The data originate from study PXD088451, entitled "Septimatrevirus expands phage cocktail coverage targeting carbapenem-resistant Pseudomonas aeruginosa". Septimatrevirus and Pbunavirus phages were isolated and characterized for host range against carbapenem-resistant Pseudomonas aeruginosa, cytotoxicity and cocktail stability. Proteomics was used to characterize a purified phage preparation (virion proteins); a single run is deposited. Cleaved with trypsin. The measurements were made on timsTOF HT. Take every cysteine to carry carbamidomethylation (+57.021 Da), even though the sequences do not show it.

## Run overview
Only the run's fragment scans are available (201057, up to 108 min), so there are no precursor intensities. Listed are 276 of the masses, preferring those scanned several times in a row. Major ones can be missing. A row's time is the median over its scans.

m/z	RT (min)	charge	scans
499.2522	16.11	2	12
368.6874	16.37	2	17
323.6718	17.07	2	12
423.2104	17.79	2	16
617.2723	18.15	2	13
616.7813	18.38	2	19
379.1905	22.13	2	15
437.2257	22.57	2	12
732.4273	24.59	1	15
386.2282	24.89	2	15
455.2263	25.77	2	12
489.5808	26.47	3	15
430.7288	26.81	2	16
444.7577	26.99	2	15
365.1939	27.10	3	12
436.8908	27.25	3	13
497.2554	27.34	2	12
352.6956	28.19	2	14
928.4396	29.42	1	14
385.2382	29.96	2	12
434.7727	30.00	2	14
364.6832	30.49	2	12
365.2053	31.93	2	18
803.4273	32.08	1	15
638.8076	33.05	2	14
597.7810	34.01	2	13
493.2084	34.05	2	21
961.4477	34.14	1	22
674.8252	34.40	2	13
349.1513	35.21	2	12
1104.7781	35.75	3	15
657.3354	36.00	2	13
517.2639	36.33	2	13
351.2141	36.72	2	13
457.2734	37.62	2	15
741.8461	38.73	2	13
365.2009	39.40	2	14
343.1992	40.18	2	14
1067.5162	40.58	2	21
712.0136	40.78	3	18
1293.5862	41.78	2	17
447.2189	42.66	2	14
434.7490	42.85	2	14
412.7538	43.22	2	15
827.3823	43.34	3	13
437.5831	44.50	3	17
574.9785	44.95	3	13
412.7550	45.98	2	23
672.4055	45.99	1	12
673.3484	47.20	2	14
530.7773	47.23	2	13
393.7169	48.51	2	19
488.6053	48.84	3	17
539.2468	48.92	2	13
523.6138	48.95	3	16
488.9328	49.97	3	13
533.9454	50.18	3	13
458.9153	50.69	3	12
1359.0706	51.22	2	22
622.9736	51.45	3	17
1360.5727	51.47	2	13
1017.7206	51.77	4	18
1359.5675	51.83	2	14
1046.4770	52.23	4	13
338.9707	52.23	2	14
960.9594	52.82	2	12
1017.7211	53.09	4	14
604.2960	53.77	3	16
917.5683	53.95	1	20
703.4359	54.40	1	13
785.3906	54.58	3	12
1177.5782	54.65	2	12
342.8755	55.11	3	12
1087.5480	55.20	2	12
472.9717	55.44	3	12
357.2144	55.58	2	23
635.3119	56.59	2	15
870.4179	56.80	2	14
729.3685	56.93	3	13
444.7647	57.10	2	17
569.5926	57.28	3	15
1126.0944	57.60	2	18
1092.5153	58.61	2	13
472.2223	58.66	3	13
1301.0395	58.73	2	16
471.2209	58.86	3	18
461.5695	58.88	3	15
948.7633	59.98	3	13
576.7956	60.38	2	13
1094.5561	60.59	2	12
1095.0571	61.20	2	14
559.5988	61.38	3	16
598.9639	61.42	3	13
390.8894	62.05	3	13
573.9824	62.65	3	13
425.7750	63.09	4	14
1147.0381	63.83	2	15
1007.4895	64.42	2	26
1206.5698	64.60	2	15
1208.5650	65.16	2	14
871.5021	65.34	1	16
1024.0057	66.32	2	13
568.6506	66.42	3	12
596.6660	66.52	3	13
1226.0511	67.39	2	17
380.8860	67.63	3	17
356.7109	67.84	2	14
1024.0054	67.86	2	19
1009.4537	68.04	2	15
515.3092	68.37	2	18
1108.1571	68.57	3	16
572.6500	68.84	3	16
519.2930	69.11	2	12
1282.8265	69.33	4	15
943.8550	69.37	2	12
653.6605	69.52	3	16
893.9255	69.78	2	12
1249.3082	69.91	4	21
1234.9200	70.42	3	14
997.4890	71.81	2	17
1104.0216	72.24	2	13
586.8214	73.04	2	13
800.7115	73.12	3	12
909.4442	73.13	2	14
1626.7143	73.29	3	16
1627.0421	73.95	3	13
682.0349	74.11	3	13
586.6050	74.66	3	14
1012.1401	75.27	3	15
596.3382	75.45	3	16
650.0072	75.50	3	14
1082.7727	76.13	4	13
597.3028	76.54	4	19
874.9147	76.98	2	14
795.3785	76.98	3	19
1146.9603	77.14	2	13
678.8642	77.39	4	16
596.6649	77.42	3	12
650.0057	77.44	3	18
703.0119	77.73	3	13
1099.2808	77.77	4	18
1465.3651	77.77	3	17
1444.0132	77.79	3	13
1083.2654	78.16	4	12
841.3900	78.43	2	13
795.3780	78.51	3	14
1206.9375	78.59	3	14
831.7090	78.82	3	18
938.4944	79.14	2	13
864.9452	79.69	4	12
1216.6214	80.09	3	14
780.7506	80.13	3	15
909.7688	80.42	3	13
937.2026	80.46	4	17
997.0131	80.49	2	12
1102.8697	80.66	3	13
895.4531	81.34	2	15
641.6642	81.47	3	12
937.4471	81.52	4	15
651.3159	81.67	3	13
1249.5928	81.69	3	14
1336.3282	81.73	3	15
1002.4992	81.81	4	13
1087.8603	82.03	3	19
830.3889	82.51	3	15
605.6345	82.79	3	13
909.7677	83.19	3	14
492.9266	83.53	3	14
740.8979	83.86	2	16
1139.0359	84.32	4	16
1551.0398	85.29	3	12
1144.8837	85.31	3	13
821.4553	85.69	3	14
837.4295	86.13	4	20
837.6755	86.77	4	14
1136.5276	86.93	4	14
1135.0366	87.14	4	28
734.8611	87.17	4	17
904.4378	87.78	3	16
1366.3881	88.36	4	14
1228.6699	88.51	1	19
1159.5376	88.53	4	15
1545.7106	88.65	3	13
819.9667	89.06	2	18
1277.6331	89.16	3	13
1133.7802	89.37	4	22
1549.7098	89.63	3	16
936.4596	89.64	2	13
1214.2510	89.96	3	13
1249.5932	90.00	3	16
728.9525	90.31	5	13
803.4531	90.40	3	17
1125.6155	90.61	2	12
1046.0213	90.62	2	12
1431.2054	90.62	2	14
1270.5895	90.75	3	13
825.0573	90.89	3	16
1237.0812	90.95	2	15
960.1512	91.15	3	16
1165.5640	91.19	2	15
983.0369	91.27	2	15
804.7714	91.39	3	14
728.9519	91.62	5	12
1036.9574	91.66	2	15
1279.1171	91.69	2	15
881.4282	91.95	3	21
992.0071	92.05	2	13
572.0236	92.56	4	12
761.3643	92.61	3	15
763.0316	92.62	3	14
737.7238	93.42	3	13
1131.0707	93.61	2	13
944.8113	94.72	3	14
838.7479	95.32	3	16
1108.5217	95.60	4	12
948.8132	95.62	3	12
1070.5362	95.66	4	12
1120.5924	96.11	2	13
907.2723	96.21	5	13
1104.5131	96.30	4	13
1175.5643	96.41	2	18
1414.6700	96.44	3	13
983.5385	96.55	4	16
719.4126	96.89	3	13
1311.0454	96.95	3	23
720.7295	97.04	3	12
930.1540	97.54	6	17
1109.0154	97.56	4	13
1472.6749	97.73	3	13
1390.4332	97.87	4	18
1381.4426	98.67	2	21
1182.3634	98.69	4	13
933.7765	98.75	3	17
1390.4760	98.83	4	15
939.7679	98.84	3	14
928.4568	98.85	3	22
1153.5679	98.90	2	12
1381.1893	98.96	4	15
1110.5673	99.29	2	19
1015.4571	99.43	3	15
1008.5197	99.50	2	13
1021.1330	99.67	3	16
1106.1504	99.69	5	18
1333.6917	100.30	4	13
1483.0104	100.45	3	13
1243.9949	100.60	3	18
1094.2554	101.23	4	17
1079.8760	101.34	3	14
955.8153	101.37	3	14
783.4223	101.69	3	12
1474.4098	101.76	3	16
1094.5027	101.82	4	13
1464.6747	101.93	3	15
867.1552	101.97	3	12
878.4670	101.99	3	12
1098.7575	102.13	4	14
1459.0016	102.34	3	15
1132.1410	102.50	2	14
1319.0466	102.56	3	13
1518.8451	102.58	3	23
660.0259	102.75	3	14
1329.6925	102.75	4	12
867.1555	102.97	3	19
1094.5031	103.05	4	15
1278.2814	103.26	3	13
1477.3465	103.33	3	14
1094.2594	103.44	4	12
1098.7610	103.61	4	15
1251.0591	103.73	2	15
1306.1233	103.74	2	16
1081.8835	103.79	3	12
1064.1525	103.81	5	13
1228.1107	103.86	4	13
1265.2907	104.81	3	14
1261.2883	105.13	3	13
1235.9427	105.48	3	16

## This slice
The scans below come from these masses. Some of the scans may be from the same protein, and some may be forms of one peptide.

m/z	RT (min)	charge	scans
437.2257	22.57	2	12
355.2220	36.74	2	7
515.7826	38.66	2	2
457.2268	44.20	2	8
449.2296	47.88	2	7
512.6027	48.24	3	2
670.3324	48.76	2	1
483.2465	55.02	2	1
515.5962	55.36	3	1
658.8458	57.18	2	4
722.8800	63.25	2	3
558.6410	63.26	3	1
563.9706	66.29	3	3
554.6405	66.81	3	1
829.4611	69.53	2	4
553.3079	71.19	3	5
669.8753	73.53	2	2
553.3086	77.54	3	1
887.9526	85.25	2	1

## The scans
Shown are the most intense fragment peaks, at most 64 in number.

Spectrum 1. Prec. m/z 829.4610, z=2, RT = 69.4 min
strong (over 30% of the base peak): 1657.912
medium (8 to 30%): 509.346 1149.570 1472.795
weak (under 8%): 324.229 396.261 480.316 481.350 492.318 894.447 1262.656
Annotation:
324.229 int. PII
396.261 b4
481.350 a5
492.318 b5-NH3
509.346 b5
894.447 y7
1149.570 y10
1262.656 y11
1472.795 y13
1657.912 parent
Sequence: GKPIIPSAGIEAWYR, probability 0.90
From: Minor capsid protein (A0A6M4B9U3, Pseudomonas phage Epa15)

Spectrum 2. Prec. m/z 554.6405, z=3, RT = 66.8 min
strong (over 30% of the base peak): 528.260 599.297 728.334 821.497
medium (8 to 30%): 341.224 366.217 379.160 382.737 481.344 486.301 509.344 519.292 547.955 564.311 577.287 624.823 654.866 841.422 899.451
Annotation:
382.737 b8²⁺
509.344 b5
528.260 y3
577.287 y10²⁺
599.297 y4
624.823 y11-H2O²⁺
728.334 y5
821.497 b9
841.422 y6
Sequence: GKPIIPSAGIEAW[Trp->Kynurenin]YR, probability 0.40
From: Minor capsid protein (A0A6M4B9U3, Pseudomonas phage Epa15), if the peptide is right

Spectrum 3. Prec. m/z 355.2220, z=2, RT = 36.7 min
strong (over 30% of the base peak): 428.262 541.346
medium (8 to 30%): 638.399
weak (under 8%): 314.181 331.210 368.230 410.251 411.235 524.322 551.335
Annotation:
314.181 y3-NH3
331.210 y3
410.251 y4-H2O
411.235 y4-NH3
428.262 y4
524.322 y5-NH3
541.346 y5
638.399 y6
Sequence: APLPVGR, probability 0.99
From: Minor capsid protein (A0A6M4B9U3, Pseudomonas phage Epa15)

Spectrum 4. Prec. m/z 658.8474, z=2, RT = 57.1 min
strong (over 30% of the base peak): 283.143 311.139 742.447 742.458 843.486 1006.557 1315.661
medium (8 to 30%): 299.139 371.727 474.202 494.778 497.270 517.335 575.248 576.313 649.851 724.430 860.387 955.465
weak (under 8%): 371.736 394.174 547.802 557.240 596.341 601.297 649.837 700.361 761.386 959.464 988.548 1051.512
Annotation:
283.143 a2
311.139 b2
371.727 y7²⁺
474.202 b3
494.778 y9-H2O²⁺
497.270 int. PQGTL
517.335 y5
557.240 b4-H2O
575.248 b4
576.313 y10-H2O²⁺
596.341 int. PQGTLV
649.837 parent-H2O²⁺
724.430 y7-H2O
742.447 y7
843.486 y8
988.548 y9-H2O
1006.557 y9
Sequence: FYYTPQGTLVK, probability 0.90

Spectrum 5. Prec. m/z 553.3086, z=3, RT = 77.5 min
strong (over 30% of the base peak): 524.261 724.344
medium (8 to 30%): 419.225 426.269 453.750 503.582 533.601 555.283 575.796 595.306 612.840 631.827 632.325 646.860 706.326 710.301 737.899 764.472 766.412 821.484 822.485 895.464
Annotation:
524.261 y3
595.306 y4
631.827 y11²⁺
632.325 y11²⁺ isotope
706.326 y5-H2O
724.344 y5
764.472 b8
821.484 b9
Sequence: GKPIIPSAGIEAWYR, probability 0.90
From: Minor capsid protein (A0A6M4B9U3, Pseudomonas phage Epa15)

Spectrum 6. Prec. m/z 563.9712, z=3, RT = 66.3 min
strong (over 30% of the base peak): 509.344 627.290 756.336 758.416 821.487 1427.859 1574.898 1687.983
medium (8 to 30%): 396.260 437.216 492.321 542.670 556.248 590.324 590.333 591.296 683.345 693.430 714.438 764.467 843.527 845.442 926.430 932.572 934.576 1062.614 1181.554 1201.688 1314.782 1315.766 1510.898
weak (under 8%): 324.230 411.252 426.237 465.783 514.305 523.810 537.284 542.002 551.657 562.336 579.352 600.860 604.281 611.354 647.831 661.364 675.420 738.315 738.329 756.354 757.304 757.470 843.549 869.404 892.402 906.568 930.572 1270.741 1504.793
Against scan 1, this peptide measures about 31.98 Da heavier. Recurring here: that scan's b4 and b5. Shifted by that mass: that scan's y7 to 926.430, y10 to 1181.554, y13 to 1504.793.
Annotation:
324.230 int. PII
396.260 b4
411.252 b9²⁺
426.237 int. PSAGI
492.321 b5-NH3
509.344 b5
556.248 y3
579.352 int. PIIPSA
627.290 y4
647.831 y11²⁺
675.420 b7-H2O
693.430 b7
738.315 y5-H2O
756.336 y5
764.467 b8
821.487 b9
869.404 y6
926.430 y7
934.576 b10
1181.554 y10
1504.793 y13
Sequence: GKPIIPSAGIEAW[Dioxidation]YR, probability 0.85
From: Minor capsid protein (A0A6M4B9U3, Pseudomonas phage Epa15)

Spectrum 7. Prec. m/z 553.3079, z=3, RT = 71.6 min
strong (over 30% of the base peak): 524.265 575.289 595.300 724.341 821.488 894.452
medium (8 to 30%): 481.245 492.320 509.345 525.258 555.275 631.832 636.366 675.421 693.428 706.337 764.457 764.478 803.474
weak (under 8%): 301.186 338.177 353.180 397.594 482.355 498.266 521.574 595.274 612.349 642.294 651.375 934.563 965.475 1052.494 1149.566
Same precursor as scan 5, but 6 min earlier. Recurring here: scan 5's b8, b9, y3, y4, y5 and y11²⁺.
Annotation:
338.177 y2
492.320 b5-NH3
509.345 b5
524.265 y3
555.275 int. PSAGIE
575.289 y10²⁺
595.300 y4
631.832 y11²⁺
675.421 b7-H2O
693.428 b7
706.337 y5-H2O
724.341 y5
764.457 b8
803.474 b9-H2O
821.488 b9
894.452 y7
934.563 b10
965.475 y8
1149.566 y10
Sequence: GKPIIPSAGIEAWYR, probability 0.99
From: Minor capsid protein (A0A6M4B9U3, Pseudomonas phage Epa15)

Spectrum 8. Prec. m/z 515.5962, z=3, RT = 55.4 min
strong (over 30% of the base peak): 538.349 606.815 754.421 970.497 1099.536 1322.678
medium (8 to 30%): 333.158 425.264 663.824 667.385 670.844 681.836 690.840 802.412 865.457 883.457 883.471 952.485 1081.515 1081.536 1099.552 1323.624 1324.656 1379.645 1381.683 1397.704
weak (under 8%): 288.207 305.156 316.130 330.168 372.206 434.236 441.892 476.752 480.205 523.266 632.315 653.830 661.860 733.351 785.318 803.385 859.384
Annotation:
288.207 y2
305.156 a3
316.130 b3-NH3
330.168 int. LES
333.158 b3
425.264 y3
476.752 y8-H2O²⁺
538.349 y4
606.815 y10²⁺
667.385 y5
670.844 y11²⁺
690.840 y12-NH3²⁺
754.421 y6
865.457 y7-H2O
883.457 y7
952.485 y8-H2O
970.497 y8
1081.536 y9-H2O
1099.536 y9
1322.678 y11-H2O
1397.704 y12
Sequence: FGQLESESELHLR, probability 0.99

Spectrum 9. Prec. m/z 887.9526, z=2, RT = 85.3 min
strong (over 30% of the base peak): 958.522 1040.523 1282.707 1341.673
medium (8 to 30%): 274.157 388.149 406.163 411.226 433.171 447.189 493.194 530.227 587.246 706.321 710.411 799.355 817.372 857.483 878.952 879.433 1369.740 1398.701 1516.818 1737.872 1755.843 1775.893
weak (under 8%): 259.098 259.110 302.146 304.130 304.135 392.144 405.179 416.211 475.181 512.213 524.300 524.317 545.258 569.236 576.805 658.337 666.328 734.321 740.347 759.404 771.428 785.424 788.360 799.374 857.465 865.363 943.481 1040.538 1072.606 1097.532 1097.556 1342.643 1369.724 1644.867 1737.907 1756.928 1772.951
Annotation:
388.149 b3-H2O
406.163 b3
411.226 y3
475.181 b4-H2O
493.194 b4
710.411 y6
799.355 b7-H2O
817.372 b7
857.483 y7
878.952 parent-H2O²⁺
879.433 parent-NH3²⁺
958.522 y8
1282.707 y11
1369.740 y12
1516.818 y13
Sequence: EEFSPNLTFSVLYTK, probability 0.99

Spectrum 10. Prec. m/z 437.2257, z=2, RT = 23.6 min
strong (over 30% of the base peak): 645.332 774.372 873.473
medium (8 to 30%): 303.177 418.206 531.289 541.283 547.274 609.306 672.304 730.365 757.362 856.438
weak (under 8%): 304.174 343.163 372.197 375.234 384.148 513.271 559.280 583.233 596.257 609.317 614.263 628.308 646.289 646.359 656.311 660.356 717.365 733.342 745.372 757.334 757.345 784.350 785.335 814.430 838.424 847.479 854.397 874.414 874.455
Annotation:
303.177 y2
343.163 b3
418.206 y3
513.271 y4-H2O
531.289 y4
628.308 y5-NH3
645.332 y5
757.345 y6-NH3
774.372 y6
Sequence: VENIDQR, probability 0.90

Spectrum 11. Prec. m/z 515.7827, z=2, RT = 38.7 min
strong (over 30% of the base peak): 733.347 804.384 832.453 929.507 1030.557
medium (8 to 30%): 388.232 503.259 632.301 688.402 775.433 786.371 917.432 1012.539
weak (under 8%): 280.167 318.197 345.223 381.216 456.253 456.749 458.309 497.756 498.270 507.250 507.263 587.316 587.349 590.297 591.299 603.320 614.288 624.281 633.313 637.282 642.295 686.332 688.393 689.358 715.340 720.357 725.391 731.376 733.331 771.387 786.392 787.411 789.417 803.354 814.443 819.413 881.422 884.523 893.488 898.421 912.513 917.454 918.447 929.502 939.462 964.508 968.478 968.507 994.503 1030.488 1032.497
Annotation:
345.223 y3
456.253 y9-H2O²⁺
456.749 y9-NH3²⁺
458.309 y4
507.263 parent-NH3²⁺
587.349 y5
686.332 b7
688.402 y6
775.433 y7
814.443 y8-H2O
832.453 y8
929.507 y9
1030.557 parent
Sequence: TPGSTELAVR, probability 0.99

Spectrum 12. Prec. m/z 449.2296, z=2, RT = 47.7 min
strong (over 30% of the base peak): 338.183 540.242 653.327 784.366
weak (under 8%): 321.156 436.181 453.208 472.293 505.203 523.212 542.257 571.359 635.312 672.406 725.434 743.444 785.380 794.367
Annotation:
321.156 y2-NH3
338.183 y2
436.181 y3-NH3
453.208 y3
523.212 y4-NH3
540.242 y4
635.312 y5-H2O
653.327 y5
784.366 y6
Sequence: LMISDYR, probability 0.99
From: Minor capsid protein (A0A6M4B9U3, Pseudomonas phage Epa15)

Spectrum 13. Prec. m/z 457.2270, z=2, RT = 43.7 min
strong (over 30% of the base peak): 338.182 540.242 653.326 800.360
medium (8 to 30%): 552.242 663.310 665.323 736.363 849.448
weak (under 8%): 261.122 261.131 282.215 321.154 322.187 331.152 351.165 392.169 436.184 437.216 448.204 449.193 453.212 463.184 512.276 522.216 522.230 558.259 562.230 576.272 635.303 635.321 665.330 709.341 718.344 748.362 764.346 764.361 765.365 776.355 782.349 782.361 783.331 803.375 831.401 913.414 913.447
Relative to scan 12, the neutral mass is about 15.99 Da heavier. Recurring here: that scan's y2, y3, y4 and y5. Shifted by that mass: that scan's y6 to 800.360.
Annotation:
261.131 b2
321.154 y2-NH3
338.182 y2
392.169 y6-NH3²⁺
436.184 y3-NH3
453.212 y3
463.184 int. M[Oxidation]ISD
512.276 b5-CH4SO
522.230 y4-H2O
540.242 y4
558.259 b5-H2O
576.272 b5
635.321 y5-H2O
653.326 y5
736.363 y6-CH4SO
782.349 y6-H2O
783.331 y6-NH3
800.360 y6
913.447 parent
Sequence: LM[Oxidation]ISDYR, probability 0.99
From: Minor capsid protein (A0A6M4B9U3, Pseudomonas phage Epa15)

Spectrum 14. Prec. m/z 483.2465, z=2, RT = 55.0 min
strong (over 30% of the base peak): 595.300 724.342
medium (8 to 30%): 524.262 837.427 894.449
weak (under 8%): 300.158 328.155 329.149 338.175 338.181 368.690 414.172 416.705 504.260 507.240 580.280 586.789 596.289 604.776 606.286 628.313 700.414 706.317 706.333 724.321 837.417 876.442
Compared with scan 7, the neutral mass is about 692.42 Da lighter. Recurring here: that scan's y2, y3, y4, y5 and y7.
Annotation:
300.158 int. GIE
338.181 y2
507.240 y3-NH3
524.262 y3
595.300 y4
628.313 b6
706.333 y5-H2O
724.342 y5
837.427 y6
876.442 y7-H2O
894.449 y7
Sequence: AGIEAWYR, probability 0.99
From: Minor capsid protein (A0A6M4B9U3, Pseudomonas phage Epa15)

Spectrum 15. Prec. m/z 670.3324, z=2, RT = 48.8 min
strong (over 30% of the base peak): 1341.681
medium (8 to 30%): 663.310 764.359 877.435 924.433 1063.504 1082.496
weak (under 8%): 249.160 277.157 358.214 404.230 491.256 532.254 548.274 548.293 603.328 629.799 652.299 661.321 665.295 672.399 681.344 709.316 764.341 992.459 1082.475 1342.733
Annotation:
249.160 a2
277.157 b2
404.230 y4
491.256 y5
532.254 y11²⁺
548.274 y6
661.321 parent-H2O²⁺
663.310 y7
764.359 y8
877.435 y9
992.459 y10
1063.504 y11
Sequence: YLADLTDGSAASR, probability 0.99

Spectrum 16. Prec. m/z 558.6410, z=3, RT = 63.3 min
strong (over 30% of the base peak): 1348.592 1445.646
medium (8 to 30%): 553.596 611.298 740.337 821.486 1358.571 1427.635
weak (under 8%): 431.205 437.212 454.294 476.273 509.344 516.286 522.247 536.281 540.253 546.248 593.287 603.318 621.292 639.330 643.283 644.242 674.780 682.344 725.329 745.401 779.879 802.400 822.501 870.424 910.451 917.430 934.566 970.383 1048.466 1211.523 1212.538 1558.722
Annotation:
509.344 b5
522.247 y3-H2O
540.253 y3
611.298 y4
740.337 y5
821.486 b9
910.451 y7
934.566 b10
Sequence: GKPIIPSAGIEAW[Oxidation]YR, probability 0.40
From: Minor capsid protein (A0A6M4B9U3, Pseudomonas phage Epa15), if the peptide is right

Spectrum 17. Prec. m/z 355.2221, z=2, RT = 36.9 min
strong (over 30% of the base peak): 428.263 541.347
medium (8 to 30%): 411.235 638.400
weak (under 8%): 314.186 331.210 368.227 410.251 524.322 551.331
The same precursor as scan 3 and at about the same time. Recurring here: scan 3's y3, y4, y5 and y6.
Annotation:
314.186 y3-NH3
331.210 y3
410.251 y4-H2O
411.235 y4-NH3
428.263 y4
524.322 y5-NH3
541.347 y5
638.400 y6
Sequence: APLPVGR, probability 0.99
From: Minor capsid protein (A0A6M4B9U3, Pseudomonas phage Epa15)

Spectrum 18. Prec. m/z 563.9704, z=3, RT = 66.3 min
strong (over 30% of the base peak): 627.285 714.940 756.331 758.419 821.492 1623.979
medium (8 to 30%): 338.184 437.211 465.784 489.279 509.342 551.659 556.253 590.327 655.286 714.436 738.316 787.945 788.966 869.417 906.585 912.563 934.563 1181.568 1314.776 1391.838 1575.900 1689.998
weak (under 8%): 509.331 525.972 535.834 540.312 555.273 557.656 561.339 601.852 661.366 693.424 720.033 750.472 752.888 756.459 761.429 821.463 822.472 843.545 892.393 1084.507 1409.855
The same precursor as scan 6 and at about the same time. The peaks in common include scan 6's b7, b9, b10, y3, y4, y5, y6 and y10.
Annotation:
338.184 y2
509.342 b5
555.273 int. PSAGIE
556.253 y3
627.285 y4
693.424 b7
738.316 y5-H2O
752.888 y13²⁺
756.331 y5
821.492 b9
869.417 y6
934.563 b10
1084.507 y9
1181.568 y10
Sequence: GKPIIPSAGIEAW[Dioxidation]YR, probability 0.90
From: Minor capsid protein (A0A6M4B9U3, Pseudomonas phage Epa15)

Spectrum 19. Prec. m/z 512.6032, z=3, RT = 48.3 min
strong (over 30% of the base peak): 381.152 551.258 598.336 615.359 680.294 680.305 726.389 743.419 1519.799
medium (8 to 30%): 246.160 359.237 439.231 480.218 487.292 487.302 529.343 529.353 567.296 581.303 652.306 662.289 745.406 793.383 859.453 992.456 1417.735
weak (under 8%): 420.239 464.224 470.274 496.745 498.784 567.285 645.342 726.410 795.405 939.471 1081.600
Annotation:
246.160 y2
359.237 y3
381.152 b3
420.239 y7-NH3²⁺
470.274 y4-NH3
480.218 b4
487.302 y4
551.258 b5
598.336 y5-NH3
615.359 y5
652.306 a6
662.289 b6-H2O
680.305 b6
726.389 y6-NH3
743.419 y6
793.383 b7
Sequence: DHQVAELQQQLAR, probability 0.99

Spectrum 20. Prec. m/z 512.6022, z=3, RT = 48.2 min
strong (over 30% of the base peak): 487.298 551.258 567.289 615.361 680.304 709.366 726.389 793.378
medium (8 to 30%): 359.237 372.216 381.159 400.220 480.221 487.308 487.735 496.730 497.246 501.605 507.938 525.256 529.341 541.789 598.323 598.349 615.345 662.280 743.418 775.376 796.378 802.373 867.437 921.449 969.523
The same precursor as scan 19 and at about the same time. The peaks in common include scan 19's b4, b5, b6, b7, y3, y4, y5 and y6.
Annotation:
359.237 y3
372.216 y6²⁺
381.159 b3
480.221 b4
487.298 y4
525.256 b9²⁺
551.258 b5
598.323 y5-NH3
615.361 y5
662.280 b6-H2O
680.304 b6
726.389 y6-NH3
743.418 y6
775.376 b7-H2O
793.378 b7
921.449 b8
Sequence: DHQVAELQQQLAR, probability 0.99

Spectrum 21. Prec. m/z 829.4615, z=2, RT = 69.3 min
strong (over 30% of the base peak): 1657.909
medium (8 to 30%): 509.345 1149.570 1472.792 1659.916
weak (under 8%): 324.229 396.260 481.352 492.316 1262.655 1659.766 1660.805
The same precursor as scan 1 and at about the same time. The peaks in common include that scan's b4, b5, y10, y11 and y13.
Annotation:
324.229 int. PII
396.260 b4
481.352 a5
492.316 b5-NH3
509.345 b5
1149.570 y10
1262.655 y11
1472.792 y13
1657.909 parent
Sequence: GKPIIPSAGIEAWYR, probability 0.60
From: Minor capsid protein (A0A6M4B9U3, Pseudomonas phage Epa15), if the peptide is right

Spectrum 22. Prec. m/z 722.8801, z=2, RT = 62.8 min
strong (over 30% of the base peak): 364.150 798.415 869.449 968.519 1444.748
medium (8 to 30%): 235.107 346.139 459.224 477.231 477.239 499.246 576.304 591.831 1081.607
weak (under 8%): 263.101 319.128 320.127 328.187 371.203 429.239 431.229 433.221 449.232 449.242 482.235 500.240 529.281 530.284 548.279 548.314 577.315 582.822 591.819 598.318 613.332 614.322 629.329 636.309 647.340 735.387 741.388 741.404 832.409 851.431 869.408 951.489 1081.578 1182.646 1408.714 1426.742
Annotation:
235.107 a2
263.101 b2
346.139 b3-H2O
364.150 b3
371.203 y3
449.242 a4
459.224 b4-H2O
477.231 b4
482.235 y4-H2O
500.240 y4
576.304 b5
582.822 y11-H2O²⁺
591.831 y11²⁺
613.332 y5
629.329 b6-H2O
647.340 b6
741.388 y6
798.415 y7
832.409 b8
851.431 y8-H2O
869.449 y8
951.489 y9-NH3
968.519 y9
1081.607 y10
1182.646 y11
1444.748 parent
Sequence: DFTLVAGQLEHSK, probability 0.99

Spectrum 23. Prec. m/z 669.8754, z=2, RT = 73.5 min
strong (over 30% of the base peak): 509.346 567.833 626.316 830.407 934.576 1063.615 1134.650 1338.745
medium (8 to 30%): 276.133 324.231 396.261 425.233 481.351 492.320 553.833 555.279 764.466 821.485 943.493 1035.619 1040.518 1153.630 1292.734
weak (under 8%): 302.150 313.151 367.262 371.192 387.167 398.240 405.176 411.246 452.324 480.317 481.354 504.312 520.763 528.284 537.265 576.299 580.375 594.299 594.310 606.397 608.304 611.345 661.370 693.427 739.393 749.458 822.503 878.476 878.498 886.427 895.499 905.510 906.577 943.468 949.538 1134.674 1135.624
Relative to scan 7, this peptide measures about 319.17 Da lighter. Recurring here: that scan's b5, b7, b8, b9 and b10. Shifted by that mass: that scan's y4 to 276.133 (y2 here), y5 to 405.176 (y3 here), y10 to 830.407 (y8 here).
Annotation:
276.133 y2
313.151 int. PSAG
324.231 int. PII
371.192 int. AGIE
387.167 y3-H2O
396.261 b4
405.176 y3
411.246 b9²⁺
452.324 int. KPII
481.351 a5
492.320 b5-NH3
509.346 b5
555.279 int. PSAGIE
567.833 b12²⁺
606.397 b6
661.370 parent-NH3²⁺
693.427 b7
764.466 b8
821.485 b9
830.407 y8
906.577 a10
934.576 b10
943.493 y9
1035.619 a11
1063.615 b11
1134.650 b12
1135.624 y11-H2O
1153.630 y11
1338.745 parent
Sequence: GKPIIPSAGIEAW, probability 0.99
From: Minor capsid protein (A0A6M4B9U3, Pseudomonas phage Epa15)

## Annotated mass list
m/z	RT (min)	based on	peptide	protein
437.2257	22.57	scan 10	VENIDQR	-
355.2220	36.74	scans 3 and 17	APLPVGR	Minor capsid protein (A0A6M4B9U3)
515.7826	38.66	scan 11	TPGSTELAVR	-
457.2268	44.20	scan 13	LM[Oxidation]ISDYR	Minor capsid protein (A0A6M4B9U3)
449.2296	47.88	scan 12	LMISDYR	Minor capsid protein (A0A6M4B9U3)
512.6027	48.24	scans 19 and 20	DHQVAELQQQLAR	-
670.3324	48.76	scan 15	YLADLTDGSAASR	-
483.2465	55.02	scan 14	AGIEAWYR	Minor capsid protein (A0A6M4B9U3)
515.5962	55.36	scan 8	FGQLESESELHLR	-
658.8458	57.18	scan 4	FYYTPQGTLVK	-
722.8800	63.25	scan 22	DFTLVAGQLEHSK	-
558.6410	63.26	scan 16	GKPIIPSAGIEAW[Oxidation]YR (only a guess)	Minor capsid protein (A0A6M4B9U3), if the peptide is right
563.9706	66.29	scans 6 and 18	GKPIIPSAGIEAW[Dioxidation]YR	Minor capsid protein (A0A6M4B9U3)
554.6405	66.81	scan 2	GKPIIPSAGIEAW[Trp->Kynurenin]YR (only a guess)	Minor capsid protein (A0A6M4B9U3), if the peptide is right
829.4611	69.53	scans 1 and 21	GKPIIPSAGIEAWYR	Minor capsid protein (A0A6M4B9U3)
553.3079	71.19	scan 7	GKPIIPSAGIEAWYR	Minor capsid protein (A0A6M4B9U3)
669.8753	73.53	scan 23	GKPIIPSAGIEAW	Minor capsid protein (A0A6M4B9U3)
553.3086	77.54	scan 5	GKPIIPSAGIEAWYR	Minor capsid protein (A0A6M4B9U3)
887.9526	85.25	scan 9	EEFSPNLTFSVLYTK	-

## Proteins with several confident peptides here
- Scans 1, 3, 5, 6, 7, 12, 13, 14, 17, 18 and 23: 5 peptides of Minor capsid protein (A0A6M4B9U3, Pseudomonas phage Epa15). These scans cover residues 13-34 and 43-49 of its 278 residues. Scans 2, 16 and 21 may belong here too.